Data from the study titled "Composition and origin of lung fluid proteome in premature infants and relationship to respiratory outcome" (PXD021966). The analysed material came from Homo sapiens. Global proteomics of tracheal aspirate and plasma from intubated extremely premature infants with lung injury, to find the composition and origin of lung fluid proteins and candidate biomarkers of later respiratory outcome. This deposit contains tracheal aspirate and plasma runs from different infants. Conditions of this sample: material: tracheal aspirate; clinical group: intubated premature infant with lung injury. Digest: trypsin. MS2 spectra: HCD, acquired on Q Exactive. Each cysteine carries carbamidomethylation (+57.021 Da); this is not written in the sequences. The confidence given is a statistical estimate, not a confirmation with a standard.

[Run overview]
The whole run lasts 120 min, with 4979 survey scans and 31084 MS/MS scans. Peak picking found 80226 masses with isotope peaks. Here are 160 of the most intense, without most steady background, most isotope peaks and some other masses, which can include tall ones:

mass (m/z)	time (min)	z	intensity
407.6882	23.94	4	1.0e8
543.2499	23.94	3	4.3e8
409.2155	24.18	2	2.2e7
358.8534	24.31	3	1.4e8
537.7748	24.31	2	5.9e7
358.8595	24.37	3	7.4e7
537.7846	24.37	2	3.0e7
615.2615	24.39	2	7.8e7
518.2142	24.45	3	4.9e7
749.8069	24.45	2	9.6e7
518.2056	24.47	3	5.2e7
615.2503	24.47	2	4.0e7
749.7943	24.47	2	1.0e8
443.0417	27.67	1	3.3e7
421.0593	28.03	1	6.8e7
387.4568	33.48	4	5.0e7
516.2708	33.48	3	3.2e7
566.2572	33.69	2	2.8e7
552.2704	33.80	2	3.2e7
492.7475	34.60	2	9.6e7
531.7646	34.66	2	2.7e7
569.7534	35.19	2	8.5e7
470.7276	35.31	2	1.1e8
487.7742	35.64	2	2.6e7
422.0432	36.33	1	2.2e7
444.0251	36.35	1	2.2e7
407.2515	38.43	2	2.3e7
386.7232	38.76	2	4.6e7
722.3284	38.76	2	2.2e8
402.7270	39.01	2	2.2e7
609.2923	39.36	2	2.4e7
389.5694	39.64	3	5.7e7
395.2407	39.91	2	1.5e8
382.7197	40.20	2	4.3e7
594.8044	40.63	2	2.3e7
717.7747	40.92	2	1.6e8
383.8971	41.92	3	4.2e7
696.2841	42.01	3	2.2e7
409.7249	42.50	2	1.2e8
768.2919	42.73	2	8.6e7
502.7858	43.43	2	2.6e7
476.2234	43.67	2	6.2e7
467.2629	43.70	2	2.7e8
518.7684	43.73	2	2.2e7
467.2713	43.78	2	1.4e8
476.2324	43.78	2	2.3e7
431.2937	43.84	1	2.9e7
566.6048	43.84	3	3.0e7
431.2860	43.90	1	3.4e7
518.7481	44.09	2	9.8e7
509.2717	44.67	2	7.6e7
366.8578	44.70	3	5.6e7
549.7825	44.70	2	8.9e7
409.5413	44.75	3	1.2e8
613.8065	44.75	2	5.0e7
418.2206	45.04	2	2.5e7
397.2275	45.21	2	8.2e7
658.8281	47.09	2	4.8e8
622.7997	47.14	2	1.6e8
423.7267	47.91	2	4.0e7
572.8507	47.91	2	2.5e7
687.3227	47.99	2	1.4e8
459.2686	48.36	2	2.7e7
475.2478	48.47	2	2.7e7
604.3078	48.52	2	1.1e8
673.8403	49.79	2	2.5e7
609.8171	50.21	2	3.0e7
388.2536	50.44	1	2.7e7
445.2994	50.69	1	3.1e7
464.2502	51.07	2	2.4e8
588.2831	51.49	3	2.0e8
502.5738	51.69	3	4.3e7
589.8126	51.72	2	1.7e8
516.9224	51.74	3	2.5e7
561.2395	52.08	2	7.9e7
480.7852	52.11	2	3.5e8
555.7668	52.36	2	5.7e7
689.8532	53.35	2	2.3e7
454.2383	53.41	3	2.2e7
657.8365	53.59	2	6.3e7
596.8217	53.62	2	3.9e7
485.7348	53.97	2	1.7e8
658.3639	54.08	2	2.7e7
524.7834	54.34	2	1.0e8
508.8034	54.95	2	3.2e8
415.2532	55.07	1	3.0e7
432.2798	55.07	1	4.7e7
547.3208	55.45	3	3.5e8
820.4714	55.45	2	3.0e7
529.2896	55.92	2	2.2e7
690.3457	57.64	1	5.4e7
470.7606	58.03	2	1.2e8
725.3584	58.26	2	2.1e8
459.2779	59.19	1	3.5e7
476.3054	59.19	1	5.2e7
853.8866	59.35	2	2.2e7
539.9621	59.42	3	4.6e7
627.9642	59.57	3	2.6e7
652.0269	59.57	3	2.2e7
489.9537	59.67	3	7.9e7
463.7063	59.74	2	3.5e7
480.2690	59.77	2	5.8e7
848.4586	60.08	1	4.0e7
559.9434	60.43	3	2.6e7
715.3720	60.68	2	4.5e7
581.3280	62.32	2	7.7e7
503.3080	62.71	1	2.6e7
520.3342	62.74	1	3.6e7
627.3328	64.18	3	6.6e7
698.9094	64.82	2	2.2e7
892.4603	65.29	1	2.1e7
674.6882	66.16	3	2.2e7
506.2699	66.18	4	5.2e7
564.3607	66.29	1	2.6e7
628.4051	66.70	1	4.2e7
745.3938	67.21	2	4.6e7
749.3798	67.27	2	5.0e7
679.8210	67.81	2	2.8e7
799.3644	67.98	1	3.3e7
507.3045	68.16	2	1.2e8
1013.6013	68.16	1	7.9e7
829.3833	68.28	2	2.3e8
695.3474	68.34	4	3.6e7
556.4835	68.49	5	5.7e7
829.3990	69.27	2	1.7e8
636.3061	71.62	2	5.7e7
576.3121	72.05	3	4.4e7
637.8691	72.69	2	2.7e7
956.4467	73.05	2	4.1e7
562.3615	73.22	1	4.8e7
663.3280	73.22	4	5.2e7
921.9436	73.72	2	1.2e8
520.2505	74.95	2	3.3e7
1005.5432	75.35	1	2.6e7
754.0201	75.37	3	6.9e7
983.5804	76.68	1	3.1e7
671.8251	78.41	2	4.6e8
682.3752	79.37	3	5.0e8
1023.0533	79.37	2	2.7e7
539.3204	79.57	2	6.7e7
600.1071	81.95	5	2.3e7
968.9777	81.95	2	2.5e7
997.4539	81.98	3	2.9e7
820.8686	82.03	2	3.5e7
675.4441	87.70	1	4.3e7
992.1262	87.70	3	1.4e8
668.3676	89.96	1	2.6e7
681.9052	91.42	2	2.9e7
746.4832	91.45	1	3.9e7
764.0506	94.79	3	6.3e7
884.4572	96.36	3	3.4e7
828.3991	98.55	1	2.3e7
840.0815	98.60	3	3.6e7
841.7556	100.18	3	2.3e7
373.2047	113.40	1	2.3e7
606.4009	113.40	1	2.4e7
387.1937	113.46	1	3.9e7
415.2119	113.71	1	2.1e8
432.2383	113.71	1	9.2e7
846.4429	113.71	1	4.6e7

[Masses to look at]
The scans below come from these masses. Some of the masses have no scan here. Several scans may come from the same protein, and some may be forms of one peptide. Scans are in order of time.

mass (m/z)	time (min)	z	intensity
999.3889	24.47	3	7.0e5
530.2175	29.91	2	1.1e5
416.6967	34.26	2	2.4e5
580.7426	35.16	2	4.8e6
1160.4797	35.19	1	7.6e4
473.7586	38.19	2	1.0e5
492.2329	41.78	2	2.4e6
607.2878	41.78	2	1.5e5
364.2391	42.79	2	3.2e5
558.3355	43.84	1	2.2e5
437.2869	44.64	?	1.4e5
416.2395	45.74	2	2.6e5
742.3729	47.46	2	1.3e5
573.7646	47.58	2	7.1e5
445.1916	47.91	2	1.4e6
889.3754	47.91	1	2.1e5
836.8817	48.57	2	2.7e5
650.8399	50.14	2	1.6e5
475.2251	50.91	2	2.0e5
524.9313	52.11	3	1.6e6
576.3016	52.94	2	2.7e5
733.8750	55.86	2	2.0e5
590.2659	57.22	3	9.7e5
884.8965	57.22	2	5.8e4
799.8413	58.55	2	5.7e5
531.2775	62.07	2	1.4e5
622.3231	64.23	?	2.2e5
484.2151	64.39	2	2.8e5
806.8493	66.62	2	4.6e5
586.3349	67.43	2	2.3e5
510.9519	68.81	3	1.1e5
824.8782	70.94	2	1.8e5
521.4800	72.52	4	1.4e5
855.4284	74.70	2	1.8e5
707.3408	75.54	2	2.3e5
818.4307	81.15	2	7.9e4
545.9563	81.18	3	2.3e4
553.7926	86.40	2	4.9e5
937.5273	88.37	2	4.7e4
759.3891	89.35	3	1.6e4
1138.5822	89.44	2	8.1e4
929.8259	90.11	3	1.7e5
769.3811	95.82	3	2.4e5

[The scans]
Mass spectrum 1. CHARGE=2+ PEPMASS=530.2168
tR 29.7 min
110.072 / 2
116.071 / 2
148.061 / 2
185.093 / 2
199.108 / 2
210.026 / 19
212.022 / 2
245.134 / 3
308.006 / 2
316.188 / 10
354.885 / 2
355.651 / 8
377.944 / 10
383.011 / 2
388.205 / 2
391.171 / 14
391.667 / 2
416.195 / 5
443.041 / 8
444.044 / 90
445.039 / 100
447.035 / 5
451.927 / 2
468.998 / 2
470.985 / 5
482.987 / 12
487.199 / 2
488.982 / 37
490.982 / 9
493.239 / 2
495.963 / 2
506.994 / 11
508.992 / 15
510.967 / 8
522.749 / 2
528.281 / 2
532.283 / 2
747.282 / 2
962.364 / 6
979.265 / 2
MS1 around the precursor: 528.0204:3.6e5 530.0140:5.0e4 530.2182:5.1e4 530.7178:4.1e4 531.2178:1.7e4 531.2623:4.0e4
Likeliest peptide: PSQMEHAME
ID confidence: fairly high
Competing matches: none in contention
Interpreted peaks:
y1 148.061
y4 487.199
y6 747.282
y8 962.364
b2 185.093
b6²⁺ 355.651
b7²⁺ 391.171
Imm-H 110.072

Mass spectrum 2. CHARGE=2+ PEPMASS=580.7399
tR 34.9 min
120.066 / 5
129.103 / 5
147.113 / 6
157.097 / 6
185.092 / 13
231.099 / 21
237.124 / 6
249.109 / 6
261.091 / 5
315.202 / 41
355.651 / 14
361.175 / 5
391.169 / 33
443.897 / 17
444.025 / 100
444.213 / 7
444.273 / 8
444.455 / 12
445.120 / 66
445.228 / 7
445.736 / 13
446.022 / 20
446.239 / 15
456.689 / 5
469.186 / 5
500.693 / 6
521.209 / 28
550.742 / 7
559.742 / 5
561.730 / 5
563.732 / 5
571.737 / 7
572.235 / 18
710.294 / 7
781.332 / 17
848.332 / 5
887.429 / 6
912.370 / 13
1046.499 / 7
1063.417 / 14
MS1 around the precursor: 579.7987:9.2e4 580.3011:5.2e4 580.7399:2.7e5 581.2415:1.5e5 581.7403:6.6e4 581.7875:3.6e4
Compared with scan 1, this peptide measures about 101.05 Da heavier. Recurring here: scan 1's b2, b6²⁺ and b7²⁺. Shifted by that mass: scan 1's y1 to 249.109 (y2 here), y6 to 848.332 (y7 here), y8 to 1063.417 (y9 here).
Likeliest peptide: PSQMEHAMET
ID confidence: high
Competing matches: none in contention
Interpreted peaks:
y1 120.066
y2 249.109
y7 848.332
y9 1063.417
b2 185.092
b6 710.294
b6²⁺ 355.651
b7 781.332
b7²⁺ 391.169
b8 912.370
b8²⁺ 456.689
b9²⁺ 521.209
y2-H2O 231.099
a2 157.097
precursor-H2O²⁺ 571.737
internal MEHA 469.186

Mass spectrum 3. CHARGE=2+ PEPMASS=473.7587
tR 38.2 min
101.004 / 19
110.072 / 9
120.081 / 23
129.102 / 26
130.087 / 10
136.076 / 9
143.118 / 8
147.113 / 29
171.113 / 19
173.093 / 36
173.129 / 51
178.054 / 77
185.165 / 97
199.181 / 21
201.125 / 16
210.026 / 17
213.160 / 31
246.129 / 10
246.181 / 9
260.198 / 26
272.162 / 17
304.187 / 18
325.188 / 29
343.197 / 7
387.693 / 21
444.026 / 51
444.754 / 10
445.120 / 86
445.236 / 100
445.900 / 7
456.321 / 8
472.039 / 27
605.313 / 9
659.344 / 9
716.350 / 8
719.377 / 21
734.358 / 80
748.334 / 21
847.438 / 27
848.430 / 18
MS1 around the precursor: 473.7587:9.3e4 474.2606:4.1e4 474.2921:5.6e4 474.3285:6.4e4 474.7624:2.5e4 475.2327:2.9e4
Likeliest peptide: VIEDTELK
ID confidence: high
Competing matches: none in contention
Interpreted peaks:
y1 147.113
y2 260.198
y5 605.313
y6 734.358
y7 847.438
b2 213.160
y1-H2O 129.102
y1-NH3 130.087
y6-H2O 716.350
a2 185.165

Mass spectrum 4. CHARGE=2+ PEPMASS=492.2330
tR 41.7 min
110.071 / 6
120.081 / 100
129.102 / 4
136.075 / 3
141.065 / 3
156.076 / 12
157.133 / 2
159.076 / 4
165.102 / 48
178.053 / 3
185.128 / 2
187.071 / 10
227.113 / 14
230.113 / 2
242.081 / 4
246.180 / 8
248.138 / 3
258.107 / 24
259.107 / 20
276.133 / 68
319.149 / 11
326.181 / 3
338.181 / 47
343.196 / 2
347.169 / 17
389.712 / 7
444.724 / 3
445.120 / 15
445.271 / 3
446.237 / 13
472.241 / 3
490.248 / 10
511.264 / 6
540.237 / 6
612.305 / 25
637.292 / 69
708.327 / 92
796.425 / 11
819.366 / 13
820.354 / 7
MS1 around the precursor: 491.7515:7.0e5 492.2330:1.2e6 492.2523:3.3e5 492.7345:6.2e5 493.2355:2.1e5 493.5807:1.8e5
Likeliest peptide: FQAPSDYR
ID confidence: fairly high
Competing matches: none in contention
Interpreted peaks:
y2 338.181
y4 540.237
y5 637.292
y5²⁺ 319.149
y6 708.327
b2 276.133
b3 347.169
y7-NH3 819.366
b2-NH3 259.107
a2 248.138
Imm-F 120.081
Imm-Y 136.075

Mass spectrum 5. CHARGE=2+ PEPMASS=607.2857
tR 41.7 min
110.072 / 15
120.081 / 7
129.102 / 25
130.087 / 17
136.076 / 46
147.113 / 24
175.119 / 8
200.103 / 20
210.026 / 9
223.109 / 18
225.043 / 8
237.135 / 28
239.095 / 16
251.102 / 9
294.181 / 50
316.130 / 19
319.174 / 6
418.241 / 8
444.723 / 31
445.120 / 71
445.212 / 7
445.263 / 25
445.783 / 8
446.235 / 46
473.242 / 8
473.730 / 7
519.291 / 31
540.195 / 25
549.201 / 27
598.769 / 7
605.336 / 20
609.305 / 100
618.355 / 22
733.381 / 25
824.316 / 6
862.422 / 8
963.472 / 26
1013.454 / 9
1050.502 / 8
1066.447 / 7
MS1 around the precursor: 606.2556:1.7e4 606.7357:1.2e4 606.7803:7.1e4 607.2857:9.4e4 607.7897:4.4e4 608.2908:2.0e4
Likeliest peptide: YSTEDVTVSGR
ID confidence: high
Competing matches: none in contention
Interpreted peaks:
y1 175.119
y3 319.174
y4 418.241
y5 519.291
y6 618.355
y7 733.381
y8 862.422
y9 963.472
y10 1050.502
b2 251.102
y9-H2O²⁺ 473.242
y9-NH3²⁺ 473.730
a2 223.109
precursor-NH3²⁺ 598.769
Imm-Y 136.076

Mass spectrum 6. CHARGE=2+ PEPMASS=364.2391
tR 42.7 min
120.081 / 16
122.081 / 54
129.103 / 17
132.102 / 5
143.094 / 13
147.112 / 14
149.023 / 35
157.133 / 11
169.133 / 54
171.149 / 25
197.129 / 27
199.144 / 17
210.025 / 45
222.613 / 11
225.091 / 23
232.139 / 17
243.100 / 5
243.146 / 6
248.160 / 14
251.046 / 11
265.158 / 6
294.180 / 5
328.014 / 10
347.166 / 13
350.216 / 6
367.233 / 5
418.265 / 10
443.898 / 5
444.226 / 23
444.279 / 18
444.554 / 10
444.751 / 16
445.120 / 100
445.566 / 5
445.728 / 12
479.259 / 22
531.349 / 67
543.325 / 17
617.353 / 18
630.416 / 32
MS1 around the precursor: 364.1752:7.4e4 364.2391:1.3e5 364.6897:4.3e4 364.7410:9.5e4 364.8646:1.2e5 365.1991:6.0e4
Likeliest peptide: PVLGLTK
ID confidence: high
Competing matches: none in contention
Interpreted peaks:
y1 147.112
y2 248.160
y4 418.265
y5 531.349
y6 630.416
b2 197.129
b4 367.233
y1-H2O 129.103
a2 169.133

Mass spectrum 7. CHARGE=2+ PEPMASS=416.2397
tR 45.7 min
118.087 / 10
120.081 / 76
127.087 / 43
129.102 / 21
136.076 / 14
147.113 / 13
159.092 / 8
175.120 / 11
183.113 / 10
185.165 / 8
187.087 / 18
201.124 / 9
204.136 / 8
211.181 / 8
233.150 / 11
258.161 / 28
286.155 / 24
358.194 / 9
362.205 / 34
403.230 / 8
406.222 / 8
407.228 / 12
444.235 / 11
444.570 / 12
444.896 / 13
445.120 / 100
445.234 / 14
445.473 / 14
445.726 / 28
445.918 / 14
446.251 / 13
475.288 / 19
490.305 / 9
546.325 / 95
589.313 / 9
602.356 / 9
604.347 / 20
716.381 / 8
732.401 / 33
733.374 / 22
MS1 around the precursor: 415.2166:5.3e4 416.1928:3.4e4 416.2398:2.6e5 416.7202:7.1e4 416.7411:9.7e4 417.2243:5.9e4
Likeliest peptide: VWAIGTGK
ID confidence: high
Competing matches: none in contention
Interpreted peaks:
y1 147.113
y2 204.136
y4 362.205
y5 475.288
y6 546.325
y7 732.401
b2 286.155
y1-H2O 129.102
y7-NH3²⁺ 358.194
a2 258.161
Imm-W 159.092

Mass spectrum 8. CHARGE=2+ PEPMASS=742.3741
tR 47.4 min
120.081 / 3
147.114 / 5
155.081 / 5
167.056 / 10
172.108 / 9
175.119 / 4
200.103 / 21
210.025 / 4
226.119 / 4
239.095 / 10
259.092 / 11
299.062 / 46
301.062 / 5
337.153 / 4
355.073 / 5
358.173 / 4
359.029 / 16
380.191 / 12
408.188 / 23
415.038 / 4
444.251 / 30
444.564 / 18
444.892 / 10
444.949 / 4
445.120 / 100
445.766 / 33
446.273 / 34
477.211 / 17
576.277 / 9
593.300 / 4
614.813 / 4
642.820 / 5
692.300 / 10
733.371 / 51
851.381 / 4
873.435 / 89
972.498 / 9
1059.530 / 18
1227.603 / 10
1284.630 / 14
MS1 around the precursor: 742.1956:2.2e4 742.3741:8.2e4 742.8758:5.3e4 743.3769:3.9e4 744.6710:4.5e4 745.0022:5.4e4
Likeliest peptide: QAGPASVPLRTEEE
ID confidence: fairly high
Competing matches: none in contention
Interpreted peaks:
y7 873.435
y8 972.498
y9 1059.530
y11 1227.603
y12 1284.630
y12²⁺ 642.820
b2 200.103
y2-H2O 259.092
b4-NH3 337.153
b5-NH3 408.188
b7-H2O 593.300
a2 172.108
precursor-H2O²⁺ 733.371
internal AGP 226.119

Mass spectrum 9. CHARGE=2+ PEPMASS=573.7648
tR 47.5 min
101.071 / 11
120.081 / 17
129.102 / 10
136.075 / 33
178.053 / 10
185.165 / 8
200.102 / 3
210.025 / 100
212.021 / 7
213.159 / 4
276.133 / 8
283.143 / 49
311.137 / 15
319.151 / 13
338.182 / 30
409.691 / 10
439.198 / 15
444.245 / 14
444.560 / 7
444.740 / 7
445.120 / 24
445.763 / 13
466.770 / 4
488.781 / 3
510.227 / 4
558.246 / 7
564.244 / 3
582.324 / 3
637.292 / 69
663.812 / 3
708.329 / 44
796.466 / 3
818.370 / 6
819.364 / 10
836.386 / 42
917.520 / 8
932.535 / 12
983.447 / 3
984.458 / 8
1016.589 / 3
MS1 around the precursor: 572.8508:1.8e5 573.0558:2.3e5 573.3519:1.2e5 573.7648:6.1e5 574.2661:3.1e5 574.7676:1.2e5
Against scan 4, the neutral mass is about 163.06 Da heavier. Recurring here: scan 4's y2, y5, y5²⁺ and y6. Moved by the same mass: that scan's b2 to 439.198 (b3 here), b3 to 510.227 (b4 here).
Likeliest peptide: YFQAPSDYR
ID confidence: high
Competing matches: none in contention
Interpreted peaks:
y2 338.182
y5 637.292
y5²⁺ 319.151
y6 708.329
y7 836.386
y8 983.447
b2 311.137
b3 439.198
b4 510.227
y7-H2O 818.370
y7-NH3 819.364
y7-H2O²⁺ 409.691
a2 283.143
internal QA 200.102
internal FQ 276.133
Imm-Q 101.071
Imm-F 120.081
Imm-Y 136.075

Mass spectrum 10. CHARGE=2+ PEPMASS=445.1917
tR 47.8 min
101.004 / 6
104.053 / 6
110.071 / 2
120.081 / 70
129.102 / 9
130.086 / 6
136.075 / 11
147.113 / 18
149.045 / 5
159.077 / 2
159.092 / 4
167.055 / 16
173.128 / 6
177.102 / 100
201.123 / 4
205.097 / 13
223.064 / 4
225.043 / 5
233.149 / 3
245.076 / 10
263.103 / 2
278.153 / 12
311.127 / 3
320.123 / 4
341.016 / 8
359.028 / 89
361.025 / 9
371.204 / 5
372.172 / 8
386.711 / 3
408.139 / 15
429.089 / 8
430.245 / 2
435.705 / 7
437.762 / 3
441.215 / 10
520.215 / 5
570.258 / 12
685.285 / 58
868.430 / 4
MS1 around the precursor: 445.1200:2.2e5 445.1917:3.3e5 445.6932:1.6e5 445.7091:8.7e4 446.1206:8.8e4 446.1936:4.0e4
Likeliest peptide: GFDEYMK
ID confidence: high
Competing matches: none in contention
Interpreted peaks:
y1 147.113
y2 278.153
y3 441.215
y4 570.258
y5 685.285
b2 205.097
b3 320.123
y1-H2O 129.102
y1-NH3 130.086
a2 177.102
internal DE 245.076
internal FD 263.103
internal DEY 408.139
Imm-M 104.053
Imm-F 120.081
Imm-Y 136.075

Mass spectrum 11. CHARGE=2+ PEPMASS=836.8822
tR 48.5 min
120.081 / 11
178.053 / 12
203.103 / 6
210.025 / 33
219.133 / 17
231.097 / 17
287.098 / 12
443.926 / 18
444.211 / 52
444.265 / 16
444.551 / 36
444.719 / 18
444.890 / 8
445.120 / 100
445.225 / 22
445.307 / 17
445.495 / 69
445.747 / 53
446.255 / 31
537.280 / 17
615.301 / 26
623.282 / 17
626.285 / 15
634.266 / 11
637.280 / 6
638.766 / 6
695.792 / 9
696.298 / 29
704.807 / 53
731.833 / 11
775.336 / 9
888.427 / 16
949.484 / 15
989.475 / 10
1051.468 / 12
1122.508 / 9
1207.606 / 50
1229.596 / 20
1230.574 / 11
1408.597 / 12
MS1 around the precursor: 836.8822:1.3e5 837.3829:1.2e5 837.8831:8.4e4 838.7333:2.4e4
Likeliest peptide: LGTQHPESNSAGNDVF
ID confidence: fairly high
Competing matches: none in contention
Interpreted peaks:
y12²⁺ 637.280
b5 537.280
b10 1051.468
b11 1122.508
b14 1408.597
b14²⁺ 704.807
b14-H2O²⁺ 695.792
b14-NH3²⁺ 696.298
Imm-F 120.081

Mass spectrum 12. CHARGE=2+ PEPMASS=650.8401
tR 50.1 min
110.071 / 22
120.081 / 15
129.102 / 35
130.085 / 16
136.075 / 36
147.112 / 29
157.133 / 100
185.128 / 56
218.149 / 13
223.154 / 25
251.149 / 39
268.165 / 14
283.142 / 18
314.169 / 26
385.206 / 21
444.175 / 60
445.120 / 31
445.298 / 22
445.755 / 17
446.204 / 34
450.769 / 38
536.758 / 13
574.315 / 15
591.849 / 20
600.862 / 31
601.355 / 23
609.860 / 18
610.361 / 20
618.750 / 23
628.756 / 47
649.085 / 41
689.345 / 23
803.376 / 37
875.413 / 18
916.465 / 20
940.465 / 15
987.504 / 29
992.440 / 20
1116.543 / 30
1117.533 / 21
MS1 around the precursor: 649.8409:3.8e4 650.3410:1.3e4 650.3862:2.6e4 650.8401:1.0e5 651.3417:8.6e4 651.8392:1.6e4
Likeliest peptide: AIEALNDGELQK
ID confidence: high
Competing matches: none in contention
Interpreted peaks:
y1 147.112
y5 574.315
y6 689.345
y7 803.376
y8 916.465
y9 987.504
y10 1116.543
b2 185.128
b3 314.169
b4 385.206
y1-H2O 129.102
y1-NH3 130.085
a2 157.133

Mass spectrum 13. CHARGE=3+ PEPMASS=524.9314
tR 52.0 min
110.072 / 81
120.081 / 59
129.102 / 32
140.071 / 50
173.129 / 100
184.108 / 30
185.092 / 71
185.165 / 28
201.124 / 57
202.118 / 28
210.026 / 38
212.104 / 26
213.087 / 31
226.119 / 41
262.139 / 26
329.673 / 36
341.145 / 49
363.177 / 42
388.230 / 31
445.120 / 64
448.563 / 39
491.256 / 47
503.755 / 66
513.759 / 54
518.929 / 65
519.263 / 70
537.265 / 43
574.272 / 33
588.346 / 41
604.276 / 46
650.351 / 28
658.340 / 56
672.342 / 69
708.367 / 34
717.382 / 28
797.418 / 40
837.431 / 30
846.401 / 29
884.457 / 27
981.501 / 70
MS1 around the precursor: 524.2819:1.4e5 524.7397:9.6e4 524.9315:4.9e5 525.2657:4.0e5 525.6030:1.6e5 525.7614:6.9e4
Likeliest peptide: QTPQHPSFLFQDK
ID confidence: high
Competing matches: none in contention
Interpreted peaks:
y2 262.139
y4 537.265
y5 650.351
y6 797.418
y7 884.457
y8 981.501
y8²⁺ 491.256
y11²⁺ 672.342
y11³⁺ 448.563
y1-H2O 129.102
b2-H2O 212.104
b2-NH3 213.087
b5-H2O 574.272
a2 202.118
precursor-H2O³⁺ 518.929
precursor-NH3³⁺ 519.263
internal PS 185.092
internal PQ 226.119
internal PQH 363.177
Imm-H 110.072
Imm-F 120.081

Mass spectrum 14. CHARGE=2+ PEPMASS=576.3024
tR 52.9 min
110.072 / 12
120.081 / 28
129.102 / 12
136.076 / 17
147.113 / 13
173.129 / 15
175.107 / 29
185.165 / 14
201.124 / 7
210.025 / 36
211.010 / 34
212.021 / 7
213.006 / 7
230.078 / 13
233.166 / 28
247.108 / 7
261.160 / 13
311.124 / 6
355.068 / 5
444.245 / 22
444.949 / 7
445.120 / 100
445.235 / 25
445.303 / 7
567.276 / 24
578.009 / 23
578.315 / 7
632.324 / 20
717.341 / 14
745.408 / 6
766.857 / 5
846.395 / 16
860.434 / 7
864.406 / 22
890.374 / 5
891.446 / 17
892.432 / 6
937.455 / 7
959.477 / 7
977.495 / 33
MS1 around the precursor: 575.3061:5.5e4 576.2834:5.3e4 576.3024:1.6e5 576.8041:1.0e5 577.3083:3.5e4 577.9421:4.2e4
Likeliest peptide: FISDKDASIVG
ID confidence: low
Competing matches: none in contention
Interpreted peaks:
y2 175.107
y9 891.446
b2 261.160
b8 864.406
b9 977.495
b8-H2O 846.395
b9-H2O 959.477
a2 233.166
internal ISDK 444.245
Imm-F 120.081

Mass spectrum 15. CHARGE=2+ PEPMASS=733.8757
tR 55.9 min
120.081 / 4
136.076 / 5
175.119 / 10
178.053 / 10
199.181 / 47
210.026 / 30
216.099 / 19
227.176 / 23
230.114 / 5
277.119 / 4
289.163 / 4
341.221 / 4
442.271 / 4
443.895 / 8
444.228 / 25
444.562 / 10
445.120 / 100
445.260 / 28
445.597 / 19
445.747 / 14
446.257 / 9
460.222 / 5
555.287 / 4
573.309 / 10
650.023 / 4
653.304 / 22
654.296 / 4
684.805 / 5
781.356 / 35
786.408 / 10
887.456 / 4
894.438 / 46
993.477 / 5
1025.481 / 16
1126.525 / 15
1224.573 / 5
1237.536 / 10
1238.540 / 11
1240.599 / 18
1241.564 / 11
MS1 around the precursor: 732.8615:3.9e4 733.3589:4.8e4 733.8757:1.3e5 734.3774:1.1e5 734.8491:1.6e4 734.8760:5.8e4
Likeliest peptide: LLNTMIQSNYNR
ID confidence: high
Competing matches: none in contention
Interpreted peaks:
y1 175.119
y2 289.163
y5 653.304
y6 781.356
y7 894.438
y8 1025.481
y9 1126.525
b2 227.176
b3 341.221
b4 442.271
b5 573.309
b5-H2O 555.287
a2 199.181
internal LNTM 460.222
Imm-Y 136.076

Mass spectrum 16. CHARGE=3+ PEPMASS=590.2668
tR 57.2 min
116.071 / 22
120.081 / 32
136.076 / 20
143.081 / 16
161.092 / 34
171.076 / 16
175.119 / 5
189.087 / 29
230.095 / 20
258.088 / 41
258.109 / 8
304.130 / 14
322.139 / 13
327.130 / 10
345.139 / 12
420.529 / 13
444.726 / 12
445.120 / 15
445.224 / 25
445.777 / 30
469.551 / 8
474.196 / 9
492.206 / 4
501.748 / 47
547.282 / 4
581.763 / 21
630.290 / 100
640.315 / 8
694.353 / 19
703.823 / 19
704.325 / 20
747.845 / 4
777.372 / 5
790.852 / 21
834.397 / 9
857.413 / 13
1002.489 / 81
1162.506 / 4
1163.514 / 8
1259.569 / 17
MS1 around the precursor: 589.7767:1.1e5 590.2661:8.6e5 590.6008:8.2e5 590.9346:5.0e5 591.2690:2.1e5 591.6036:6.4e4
Likeliest peptide: STSSFPCPAGHFNGFR
ID confidence: high
Competing matches: none in contention
Interpreted peaks:
y1 175.119
y5 640.315
y6 777.372
y7 834.397
y9 1002.489
y9²⁺ 501.748
y10²⁺ 581.763
y11 1259.569
y11²⁺ 630.290
y12²⁺ 703.823
y14²⁺ 790.852
b2 189.087
b2-H2O 171.076
b3-H2O 258.109
b4-H2O 345.139
b5-H2O 492.206
a2 161.092
internal PC-CO 230.095
internal PC 258.088
internal SSF-H2O 304.130
internal SSF 322.139
Imm-F 120.081
y12²⁺ M+1 704.325

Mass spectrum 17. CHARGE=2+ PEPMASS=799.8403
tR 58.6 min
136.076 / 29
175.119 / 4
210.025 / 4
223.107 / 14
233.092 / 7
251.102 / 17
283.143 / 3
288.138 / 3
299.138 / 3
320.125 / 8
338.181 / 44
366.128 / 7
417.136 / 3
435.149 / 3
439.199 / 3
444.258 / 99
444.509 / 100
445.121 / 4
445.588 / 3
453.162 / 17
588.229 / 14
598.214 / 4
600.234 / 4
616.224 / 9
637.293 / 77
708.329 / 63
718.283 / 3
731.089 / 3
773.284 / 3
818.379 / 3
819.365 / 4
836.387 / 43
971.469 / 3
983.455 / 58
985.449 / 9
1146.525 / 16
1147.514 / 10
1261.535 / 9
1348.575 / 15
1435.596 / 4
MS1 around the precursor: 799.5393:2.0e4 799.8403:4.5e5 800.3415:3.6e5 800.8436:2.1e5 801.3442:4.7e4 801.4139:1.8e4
Relative to scan 9, this peptide measures about 452.15 Da heavier. The peaks in common include scan 9's y2, y5, y6, y7 and y8.
Likeliest peptide: YSSDYFQAPSDYR
ID confidence: high
Competing matches: none in contention
Interpreted peaks:
y1 175.119
y2 338.181
y5 637.293
y6 708.329
y7 836.387
y8 983.455
y9 1146.525
y10 1261.535
y11 1348.575
y12 1435.596
b2 251.102
b4 453.162
b5 616.224
y7-H2O 818.379
y7-NH3 819.365
b2-H2O 233.092
b3-H2O 320.125
b4-H2O 435.149
b5-H2O 598.214
a2 223.107
a5 588.229
internal SDY 366.128
internal YFQ 439.199
Imm-Y 136.076

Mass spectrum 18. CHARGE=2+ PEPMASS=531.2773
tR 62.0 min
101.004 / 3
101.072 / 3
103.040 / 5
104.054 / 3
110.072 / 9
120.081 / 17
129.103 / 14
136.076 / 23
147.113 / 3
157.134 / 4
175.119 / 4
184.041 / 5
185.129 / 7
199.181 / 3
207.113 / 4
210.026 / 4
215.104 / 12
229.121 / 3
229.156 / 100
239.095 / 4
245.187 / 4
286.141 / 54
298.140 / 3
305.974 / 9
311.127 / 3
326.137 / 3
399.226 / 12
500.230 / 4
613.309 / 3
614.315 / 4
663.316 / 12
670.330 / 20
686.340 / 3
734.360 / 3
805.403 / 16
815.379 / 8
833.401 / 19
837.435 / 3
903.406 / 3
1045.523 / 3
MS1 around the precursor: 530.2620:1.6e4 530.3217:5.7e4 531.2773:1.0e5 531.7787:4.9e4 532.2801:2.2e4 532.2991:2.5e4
Likeliest peptide: HSQFIGYPI
ID confidence: low
Competing matches: HSQFLGYPI - low
I/L variants: identical fragment masses.
Interpreted peaks under the best match:
y2 229.156
y7 837.435
b4 500.230
b5 613.309
b6 670.330
b7 833.401
b7-H2O 815.379
a7 805.403
Imm-Q 101.072
Imm-H 110.072
Imm-F 120.081
Imm-Y 136.076

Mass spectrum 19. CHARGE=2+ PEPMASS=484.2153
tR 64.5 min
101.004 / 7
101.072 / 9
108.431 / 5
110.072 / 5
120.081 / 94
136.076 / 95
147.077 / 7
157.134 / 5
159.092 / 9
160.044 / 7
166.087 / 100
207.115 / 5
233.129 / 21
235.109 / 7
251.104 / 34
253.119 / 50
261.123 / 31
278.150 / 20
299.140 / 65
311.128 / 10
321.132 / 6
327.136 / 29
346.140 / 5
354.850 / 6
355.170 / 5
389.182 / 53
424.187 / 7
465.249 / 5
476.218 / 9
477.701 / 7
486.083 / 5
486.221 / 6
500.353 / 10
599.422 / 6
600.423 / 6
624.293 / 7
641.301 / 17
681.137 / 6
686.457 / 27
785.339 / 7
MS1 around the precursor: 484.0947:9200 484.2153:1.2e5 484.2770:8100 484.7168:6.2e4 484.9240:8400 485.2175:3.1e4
Likeliest peptide: YYPYQSF
ID confidence: fairly high
Competing matches: none in contention
Interpreted peaks:
y1 166.087
y2 253.119
y5 641.301
b2 327.136
b3 424.187
y2-H2O 235.109
a2 299.140
internal YP-CO 233.129
internal YP 261.123
internal PYQ 389.182
internal PYQS 476.218
Imm-Q 101.072
Imm-F 120.081
Imm-Y 136.076

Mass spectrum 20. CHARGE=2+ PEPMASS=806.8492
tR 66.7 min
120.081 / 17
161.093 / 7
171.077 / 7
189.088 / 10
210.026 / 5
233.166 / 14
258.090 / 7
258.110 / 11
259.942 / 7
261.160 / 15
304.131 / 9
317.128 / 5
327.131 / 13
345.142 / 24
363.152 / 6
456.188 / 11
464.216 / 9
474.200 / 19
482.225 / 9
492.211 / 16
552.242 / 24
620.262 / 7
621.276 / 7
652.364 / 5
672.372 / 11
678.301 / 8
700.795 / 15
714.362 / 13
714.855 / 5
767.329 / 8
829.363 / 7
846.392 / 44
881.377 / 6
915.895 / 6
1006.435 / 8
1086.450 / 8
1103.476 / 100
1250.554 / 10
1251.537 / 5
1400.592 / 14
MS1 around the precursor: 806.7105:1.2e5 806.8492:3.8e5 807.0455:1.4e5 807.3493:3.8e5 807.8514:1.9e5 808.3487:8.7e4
Against scan 16, this peptide measures about 156.09 Da lighter. The peaks in common include that scan's b2. Shifted by that mass, divided by the ion's charge: scan 16's y6 to 621.276 (y5 here), y7 to 678.301 (y6 here), y9 to 846.392 (y8 here), y11 to 1103.476 (y10 here), y11²⁺ to 552.242 (y10²⁺ here).
Likeliest peptide: STSSFPCPAGHFNGF
ID confidence: high
Competing matches: none in contention
Interpreted peaks:
y5 621.276
y6 678.301
y8 846.392
y10 1103.476
y10²⁺ 552.242
y11 1250.554
b2 189.088
b4 363.152
y8-NH3 829.363
y10-NH3 1086.450
b2-H2O 171.077
b3-H2O 258.110
b4-H2O 345.142
b5-H2O 492.211
a2 161.093
internal PC 258.090
internal PCPAGH 620.262
Imm-F 120.081

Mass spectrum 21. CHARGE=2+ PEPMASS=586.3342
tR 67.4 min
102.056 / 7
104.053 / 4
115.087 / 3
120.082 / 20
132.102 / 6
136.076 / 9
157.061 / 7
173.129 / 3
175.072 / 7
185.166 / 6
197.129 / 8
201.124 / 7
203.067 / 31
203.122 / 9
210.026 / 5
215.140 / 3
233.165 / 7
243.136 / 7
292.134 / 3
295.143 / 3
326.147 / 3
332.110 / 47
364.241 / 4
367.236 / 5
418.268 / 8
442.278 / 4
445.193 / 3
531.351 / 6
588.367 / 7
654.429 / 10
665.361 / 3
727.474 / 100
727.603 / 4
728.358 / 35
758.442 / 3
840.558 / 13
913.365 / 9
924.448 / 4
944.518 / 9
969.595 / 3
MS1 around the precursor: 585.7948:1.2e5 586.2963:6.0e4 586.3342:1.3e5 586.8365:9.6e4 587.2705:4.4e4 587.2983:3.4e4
Likeliest peptide: SDELPVLGLTK
ID confidence: high
Competing matches: none in contention
Interpreted peaks:
y4 418.268
y5 531.351
y7 727.474
y7²⁺ 364.241
y8 840.558
y9 969.595
b2 203.067
b3 332.110
b4 445.193
a2 175.072
internal PV 197.129
internal LT 215.140
internal EL 243.136
internal PVLG 367.236
Imm-E 102.056

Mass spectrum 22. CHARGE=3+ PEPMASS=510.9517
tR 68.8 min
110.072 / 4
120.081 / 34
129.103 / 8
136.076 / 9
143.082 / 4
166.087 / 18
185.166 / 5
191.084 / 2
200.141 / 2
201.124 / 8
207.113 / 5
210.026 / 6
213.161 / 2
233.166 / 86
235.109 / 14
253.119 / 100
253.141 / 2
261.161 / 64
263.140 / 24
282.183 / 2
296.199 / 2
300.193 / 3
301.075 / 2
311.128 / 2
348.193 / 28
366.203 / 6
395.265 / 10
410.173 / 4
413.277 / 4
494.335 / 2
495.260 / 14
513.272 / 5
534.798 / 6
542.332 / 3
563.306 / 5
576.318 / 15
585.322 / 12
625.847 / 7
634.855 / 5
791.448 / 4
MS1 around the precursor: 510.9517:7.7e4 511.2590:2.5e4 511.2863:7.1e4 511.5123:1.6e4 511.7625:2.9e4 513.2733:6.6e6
Likeliest peptide: KTLQALEFHTVPF
ID confidence: medium
Competing matches: none in contention
Interpreted peaks:
y1 166.087
y2 263.140
y8²⁺ 495.260
b5 542.332
b9²⁺ 534.798
b10²⁺ 585.322
b11²⁺ 634.855
b10-H2O²⁺ 576.318
b11-H2O²⁺ 625.847
Imm-H 110.072
Imm-F 120.081

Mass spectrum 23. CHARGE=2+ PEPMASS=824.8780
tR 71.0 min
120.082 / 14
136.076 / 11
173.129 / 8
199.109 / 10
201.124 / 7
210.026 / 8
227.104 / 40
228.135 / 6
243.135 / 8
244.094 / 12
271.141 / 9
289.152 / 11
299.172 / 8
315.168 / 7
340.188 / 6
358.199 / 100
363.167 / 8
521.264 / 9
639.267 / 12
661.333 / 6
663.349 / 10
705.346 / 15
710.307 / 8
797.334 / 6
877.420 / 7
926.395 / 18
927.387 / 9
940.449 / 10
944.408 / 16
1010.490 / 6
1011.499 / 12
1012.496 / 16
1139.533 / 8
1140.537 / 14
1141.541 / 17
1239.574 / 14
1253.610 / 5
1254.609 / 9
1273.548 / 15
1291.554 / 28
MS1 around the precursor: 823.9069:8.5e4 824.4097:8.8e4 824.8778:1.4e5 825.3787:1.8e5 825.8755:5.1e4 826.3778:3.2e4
Likeliest peptide: GNHCGIASFPSYPEI
ID confidence: fairly high
Competing matches: none in contention
Interpreted peaks:
y3 358.199
y4 521.264
y6 705.346
y9 1010.490
b6 639.267
b7 710.307
b8 797.334
b9 944.408
b12 1291.554
y2-H2O 243.135
y3-H2O 340.188
b9-H2O 926.395
b9-NH3 927.387
b12-H2O 1273.548
internal PE-CO 199.109
internal PE 227.104
Imm-F 120.082
Imm-Y 136.076

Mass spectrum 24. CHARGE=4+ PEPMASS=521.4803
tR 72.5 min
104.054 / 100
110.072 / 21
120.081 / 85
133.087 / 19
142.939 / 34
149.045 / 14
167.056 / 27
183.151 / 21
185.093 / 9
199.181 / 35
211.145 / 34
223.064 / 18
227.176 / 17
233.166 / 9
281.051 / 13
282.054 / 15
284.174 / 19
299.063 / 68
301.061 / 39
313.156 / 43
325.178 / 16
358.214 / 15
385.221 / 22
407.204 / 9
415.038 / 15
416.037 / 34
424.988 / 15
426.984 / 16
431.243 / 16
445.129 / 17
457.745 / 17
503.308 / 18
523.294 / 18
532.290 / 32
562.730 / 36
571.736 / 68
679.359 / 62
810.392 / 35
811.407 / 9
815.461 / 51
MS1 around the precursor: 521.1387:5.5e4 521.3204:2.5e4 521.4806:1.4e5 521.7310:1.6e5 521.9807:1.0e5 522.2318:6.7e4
Likeliest peptide: PSQMEHAMETMMFTFHK
ID confidence: high
Competing matches: none in contention
Interpreted peaks:
y2 284.174
y3 431.243
y4 532.290
y5 679.359
y6 810.392
b2 185.093
b3 313.156
b10²⁺ 571.736
b10-H2O²⁺ 562.730
Imm-M 104.054
Imm-H 110.072
Imm-F 120.081

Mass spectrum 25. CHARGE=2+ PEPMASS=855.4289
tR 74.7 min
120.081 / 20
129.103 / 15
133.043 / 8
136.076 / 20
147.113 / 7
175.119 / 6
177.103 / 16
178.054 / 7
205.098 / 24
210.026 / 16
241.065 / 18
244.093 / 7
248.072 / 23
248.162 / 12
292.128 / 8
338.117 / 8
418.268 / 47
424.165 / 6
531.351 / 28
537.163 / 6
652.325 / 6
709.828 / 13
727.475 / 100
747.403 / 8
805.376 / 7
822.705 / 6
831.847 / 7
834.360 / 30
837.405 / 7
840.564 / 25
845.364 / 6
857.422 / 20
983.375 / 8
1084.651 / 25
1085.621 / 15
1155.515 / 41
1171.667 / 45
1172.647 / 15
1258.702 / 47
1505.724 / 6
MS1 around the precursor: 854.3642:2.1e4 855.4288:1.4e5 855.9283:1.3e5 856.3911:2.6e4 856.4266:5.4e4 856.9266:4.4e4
Relative to scan 21, this peptide measures about 538.19 Da heavier. The peaks in common include that scan's y4, y5, y7 and y8. Shifted by that mass: scan 21's b4 to 983.375 (b9 here).
Likeliest peptide: GFSCSSDELPVLGLTK
ID confidence: high
Competing matches: none in contention
Interpreted peaks:
y1 147.113
y2 248.162
y4 418.268
y5 531.351
y7 727.475
y8 840.564
y11 1171.667
y12 1258.702
b2 205.098
b3 292.128
b9 983.375
y1-H2O 129.103
a2 177.103
internal SC 248.072
Imm-F 120.081
Imm-C(cam) 133.043

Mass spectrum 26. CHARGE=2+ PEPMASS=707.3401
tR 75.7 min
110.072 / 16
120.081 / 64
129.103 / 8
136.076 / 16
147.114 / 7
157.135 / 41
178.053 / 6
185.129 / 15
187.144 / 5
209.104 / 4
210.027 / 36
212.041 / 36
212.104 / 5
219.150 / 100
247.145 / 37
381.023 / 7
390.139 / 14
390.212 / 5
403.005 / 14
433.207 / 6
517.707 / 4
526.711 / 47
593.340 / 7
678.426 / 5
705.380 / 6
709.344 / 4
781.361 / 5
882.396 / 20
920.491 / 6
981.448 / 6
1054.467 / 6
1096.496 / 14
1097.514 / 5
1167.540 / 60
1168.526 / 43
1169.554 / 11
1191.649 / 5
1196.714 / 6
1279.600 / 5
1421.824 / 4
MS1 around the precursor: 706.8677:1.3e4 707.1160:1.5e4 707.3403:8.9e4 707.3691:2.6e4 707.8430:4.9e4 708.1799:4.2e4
Likeliest peptide: FVADVTDFEGWK
ID confidence: high
Competing matches: none in contention
Interpreted peaks:
y1 147.114
y3 390.212
y6 781.361
y7 882.396
y9 1096.496
y10 1167.540
b2 247.145
b4 433.207
y1-H2O 129.103
a2 219.150
Imm-F 120.081

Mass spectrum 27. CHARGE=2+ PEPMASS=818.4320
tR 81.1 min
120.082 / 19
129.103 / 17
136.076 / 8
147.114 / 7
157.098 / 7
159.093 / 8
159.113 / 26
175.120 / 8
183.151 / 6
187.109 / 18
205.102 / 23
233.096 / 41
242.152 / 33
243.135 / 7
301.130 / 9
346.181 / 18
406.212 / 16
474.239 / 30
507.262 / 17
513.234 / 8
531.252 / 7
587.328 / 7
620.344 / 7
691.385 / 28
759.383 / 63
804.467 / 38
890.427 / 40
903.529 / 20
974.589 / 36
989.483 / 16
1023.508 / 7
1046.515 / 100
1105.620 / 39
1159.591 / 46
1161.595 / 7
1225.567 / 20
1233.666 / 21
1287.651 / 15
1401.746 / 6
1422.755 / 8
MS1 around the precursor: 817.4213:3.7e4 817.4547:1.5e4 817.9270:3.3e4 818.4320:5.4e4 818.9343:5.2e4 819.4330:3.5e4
Likeliest peptide: SVDTGAMAVLALTCVK
ID confidence: high
Competing matches: none in contention
Interpreted peaks:
y1 147.114
y3 406.212
y4 507.262
y5 620.344
y6 691.385
y7 804.467
y8 903.529
y9 974.589
y10 1105.620
y12 1233.666
b2 187.109
y1-H2O 129.103
b6-H2O 513.234
a2 159.113
internal LTCV 474.239

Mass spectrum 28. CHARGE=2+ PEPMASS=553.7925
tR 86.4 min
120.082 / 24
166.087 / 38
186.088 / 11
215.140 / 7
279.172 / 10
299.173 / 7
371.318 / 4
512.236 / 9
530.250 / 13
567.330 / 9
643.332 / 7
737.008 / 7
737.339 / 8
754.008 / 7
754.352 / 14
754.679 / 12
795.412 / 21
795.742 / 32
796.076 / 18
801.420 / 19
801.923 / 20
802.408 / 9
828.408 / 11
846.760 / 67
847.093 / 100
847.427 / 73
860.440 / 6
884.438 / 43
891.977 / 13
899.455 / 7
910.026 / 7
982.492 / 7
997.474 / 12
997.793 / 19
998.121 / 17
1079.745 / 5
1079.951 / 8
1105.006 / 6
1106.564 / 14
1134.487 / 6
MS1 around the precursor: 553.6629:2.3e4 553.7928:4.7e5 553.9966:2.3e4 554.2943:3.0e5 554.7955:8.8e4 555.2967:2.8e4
Likeliest peptide: ELSEALGQIF
ID confidence: medium
Competing matches: none in contention
Interpreted peaks:
y1 166.087
y2 279.172
b5 530.250
b6 643.332
b8 828.408
y8-NH3 847.427
b5-H2O 512.236
a2 215.140
internal LGQ 299.173
Imm-F 120.082

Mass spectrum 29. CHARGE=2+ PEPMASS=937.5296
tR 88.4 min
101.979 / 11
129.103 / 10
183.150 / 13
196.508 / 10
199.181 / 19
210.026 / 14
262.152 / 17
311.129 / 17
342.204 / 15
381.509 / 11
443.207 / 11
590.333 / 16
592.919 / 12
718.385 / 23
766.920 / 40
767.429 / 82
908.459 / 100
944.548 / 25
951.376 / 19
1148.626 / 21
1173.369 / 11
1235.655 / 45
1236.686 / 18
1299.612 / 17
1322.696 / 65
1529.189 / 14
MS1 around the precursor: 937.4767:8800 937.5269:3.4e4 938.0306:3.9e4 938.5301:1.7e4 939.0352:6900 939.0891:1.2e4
Likeliest peptide: ILDPISSGFLLQSQLSR
ID confidence: high
Competing matches: none in contention
Interpreted peaks:
y2 262.152
y5 590.333
y6 718.385
y8 944.548
y10 1148.626
y11 1235.655
y12 1322.696
y14²⁺ 766.920
b3 342.204
a2 199.181

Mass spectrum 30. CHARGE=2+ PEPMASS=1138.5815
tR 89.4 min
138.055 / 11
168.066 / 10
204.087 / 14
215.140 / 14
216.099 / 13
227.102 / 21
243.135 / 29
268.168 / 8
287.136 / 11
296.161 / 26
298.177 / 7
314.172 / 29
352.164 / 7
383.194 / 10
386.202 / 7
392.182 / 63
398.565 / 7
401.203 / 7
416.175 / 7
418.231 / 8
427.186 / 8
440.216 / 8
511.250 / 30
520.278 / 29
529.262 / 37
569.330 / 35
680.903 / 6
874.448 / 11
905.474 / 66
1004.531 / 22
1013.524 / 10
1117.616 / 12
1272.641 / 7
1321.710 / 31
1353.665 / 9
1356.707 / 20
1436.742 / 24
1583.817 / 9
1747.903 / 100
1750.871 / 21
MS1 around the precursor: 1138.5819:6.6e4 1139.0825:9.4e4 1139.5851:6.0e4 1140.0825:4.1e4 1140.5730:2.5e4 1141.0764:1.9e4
Likeliest peptide: ELASQPDVDGFLVGGASLKPEF
ID confidence: high
Competing matches: none in contention
Interpreted peaks:
y3 392.182
y4 520.278
y9 905.474
y10 1004.531
y11 1117.616
y13 1321.710
y14 1436.742
y17 1747.903
y17²⁺ 874.448
b2 243.135
b3 314.172
b4 401.203
b5 529.262
b3-H2O 296.161
b4-H2O 383.194
b5-H2O 511.250
b13-H2O 1353.665
a2 215.140
internal SQ 216.099
internal PE 227.102
internal ASQ 287.136
internal PDVD 427.186
internal QPDV 440.216

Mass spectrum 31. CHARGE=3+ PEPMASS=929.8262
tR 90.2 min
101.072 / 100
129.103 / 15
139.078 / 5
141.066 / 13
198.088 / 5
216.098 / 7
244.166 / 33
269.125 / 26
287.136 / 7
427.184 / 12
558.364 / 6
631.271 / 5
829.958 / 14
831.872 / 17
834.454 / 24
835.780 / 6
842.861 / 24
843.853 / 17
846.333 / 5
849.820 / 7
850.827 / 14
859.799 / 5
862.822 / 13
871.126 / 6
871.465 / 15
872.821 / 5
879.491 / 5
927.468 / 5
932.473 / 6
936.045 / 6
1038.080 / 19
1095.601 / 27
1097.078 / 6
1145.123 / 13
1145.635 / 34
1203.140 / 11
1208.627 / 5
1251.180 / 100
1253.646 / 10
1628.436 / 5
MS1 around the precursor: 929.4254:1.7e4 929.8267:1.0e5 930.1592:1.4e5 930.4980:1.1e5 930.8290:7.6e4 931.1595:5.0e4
Likeliest peptide: ASQPDVDGFLVGGASLKPEFVDIINAK
ID confidence: fairly high
Competing matches: none in contention
Interpreted peaks:
y5 558.364
y10 1145.635
y16²⁺ 829.958
y17²⁺ 879.491
y18²⁺ 936.045
y20²⁺ 1038.080
y21²⁺ 1095.601
y22²⁺ 1145.123
y24²⁺ 1251.180
y24³⁺ 834.454
b3 287.136
y1-H2O 129.103
b2-H2O 141.066
b3-H2O 269.125
internal SQ-H2O 198.088
internal SQ 216.098
internal PDVD 427.184
internal PDVDGF 631.271
Imm-Q 101.072

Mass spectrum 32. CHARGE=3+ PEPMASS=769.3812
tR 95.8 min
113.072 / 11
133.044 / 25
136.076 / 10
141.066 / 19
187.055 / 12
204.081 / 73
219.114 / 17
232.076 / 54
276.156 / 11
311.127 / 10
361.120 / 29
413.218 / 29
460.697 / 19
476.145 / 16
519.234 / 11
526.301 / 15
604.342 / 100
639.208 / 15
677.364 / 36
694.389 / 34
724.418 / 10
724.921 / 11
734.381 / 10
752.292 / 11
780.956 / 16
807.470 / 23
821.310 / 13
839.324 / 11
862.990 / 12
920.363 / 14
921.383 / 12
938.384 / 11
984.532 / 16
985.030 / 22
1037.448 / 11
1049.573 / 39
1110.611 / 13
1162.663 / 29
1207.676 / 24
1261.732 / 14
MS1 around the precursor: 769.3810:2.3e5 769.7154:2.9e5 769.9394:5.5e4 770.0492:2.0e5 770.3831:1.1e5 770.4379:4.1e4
Likeliest peptide: unidentified

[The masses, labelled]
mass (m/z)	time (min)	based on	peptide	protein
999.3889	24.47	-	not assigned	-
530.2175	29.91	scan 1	PSQMEHAME	S100A10
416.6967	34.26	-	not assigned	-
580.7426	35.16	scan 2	PSQMEHAMET	S100A10
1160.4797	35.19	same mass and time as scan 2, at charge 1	PSQMEHAMET	S100A10
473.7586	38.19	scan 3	VIEDTELK	CAP1
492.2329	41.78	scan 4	FQAPSDYR	LGALS3BP
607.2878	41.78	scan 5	YSTEDVTVSGR	CLIC6
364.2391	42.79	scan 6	PVLGLTK	LGALS3BP
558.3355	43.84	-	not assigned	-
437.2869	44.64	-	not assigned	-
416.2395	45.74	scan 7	VWAIGTGK	TPI1
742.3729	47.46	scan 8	QAGPASVPLRTEEE	PDIA3
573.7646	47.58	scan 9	YFQAPSDYR	LGALS3BP
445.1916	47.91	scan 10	GFDEYMK	FABP5
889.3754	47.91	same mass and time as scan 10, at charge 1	GFDEYMK	FABP5
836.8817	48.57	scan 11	LGTQHPESNSAGNDVF	CLIC6
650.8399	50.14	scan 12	AIEALNDGELQK	ST13 (or a close relative)
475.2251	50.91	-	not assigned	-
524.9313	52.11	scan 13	QTPQHPSFLFQDK	LGALS3BP
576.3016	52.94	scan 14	FISDKDASIVG (uncertain)	PDIA3, if the peptide is right
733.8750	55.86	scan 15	LLNTMIQSNYNR	TCN1
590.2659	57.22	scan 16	STSSFPCPAGHFNGFR	LGALS3BP
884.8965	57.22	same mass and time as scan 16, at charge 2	STSSFPCPAGHFNGFR	LGALS3BP
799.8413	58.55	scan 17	YSSDYFQAPSDYR	LGALS3BP
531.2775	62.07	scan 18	HSQFIGYPI (I or L uncertain)	HSP90AA1 (or a close relative)
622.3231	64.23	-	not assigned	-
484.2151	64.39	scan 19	YYPYQSF	LGALS3BP
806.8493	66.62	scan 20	STSSFPCPAGHFNGF	LGALS3BP
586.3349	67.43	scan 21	SDELPVLGLTK	LGALS3BP
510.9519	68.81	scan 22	KTLQALEFHTVPF (uncertain)	LGALS3BP, if the peptide is right
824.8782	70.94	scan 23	GNHCGIASFPSYPEI	CTSS
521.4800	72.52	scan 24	PSQMEHAMETMMFTFHK	S100A10
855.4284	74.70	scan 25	GFSCSSDELPVLGLTK	LGALS3BP
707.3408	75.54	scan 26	FVADVTDFEGWK	LGALS3BP
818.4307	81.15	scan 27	SVDTGAMAVLALTCVK	TCN1
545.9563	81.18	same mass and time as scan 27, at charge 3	SVDTGAMAVLALTCVK	TCN1
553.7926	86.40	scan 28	ELSEALGQIF (uncertain)	LGALS3BP, if the peptide is right
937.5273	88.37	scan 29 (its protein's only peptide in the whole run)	ILDPISSGFLLQSQLSR	C1orf87 (rests on one peptide)
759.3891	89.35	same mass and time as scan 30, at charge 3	ELASQPDVDGFLVGGASLKPEF	TPI1
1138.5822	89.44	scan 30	ELASQPDVDGFLVGGASLKPEF	TPI1
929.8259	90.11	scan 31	ASQPDVDGFLVGGASLKPEFVDIINAK	TPI1
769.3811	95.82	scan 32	not assigned	-

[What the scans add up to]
- Scans 1, 2 and 24: 3 peptides of Protein S100-A10 (S100A10, P60903). These scans cover residues 2-18 of its 97 residues.
- Scans 4, 6, 9, 13, 16, 17, 19, 20, 21, 25 and 26: 11 peptides of Galectin-3-binding protein (LGALS3BP, Q08380). These scans cover residues 442-474, 493-508, 530-541 and 555-570 of its 585 residues. Scans 22 and 28 may belong here too.
- Scans 5 and 11: 2 peptides of Chloride intracellular channel protein 6 (CLIC6, Q96NY7). These scans cover residues 559-574 and 618-628 of its 704 residues.
- Scans 7, 30 and 31: 3 peptides of Triosephosphate isomerase (TPI1, P60174). These scans cover residues 168-175 and 220-248 of its 249 residues.
- Scans 15 and 27: 2 peptides of Transcobalamin-1 (TCN1, P20061). These scans cover residues 39-50 and 184-199 of its 433 residues.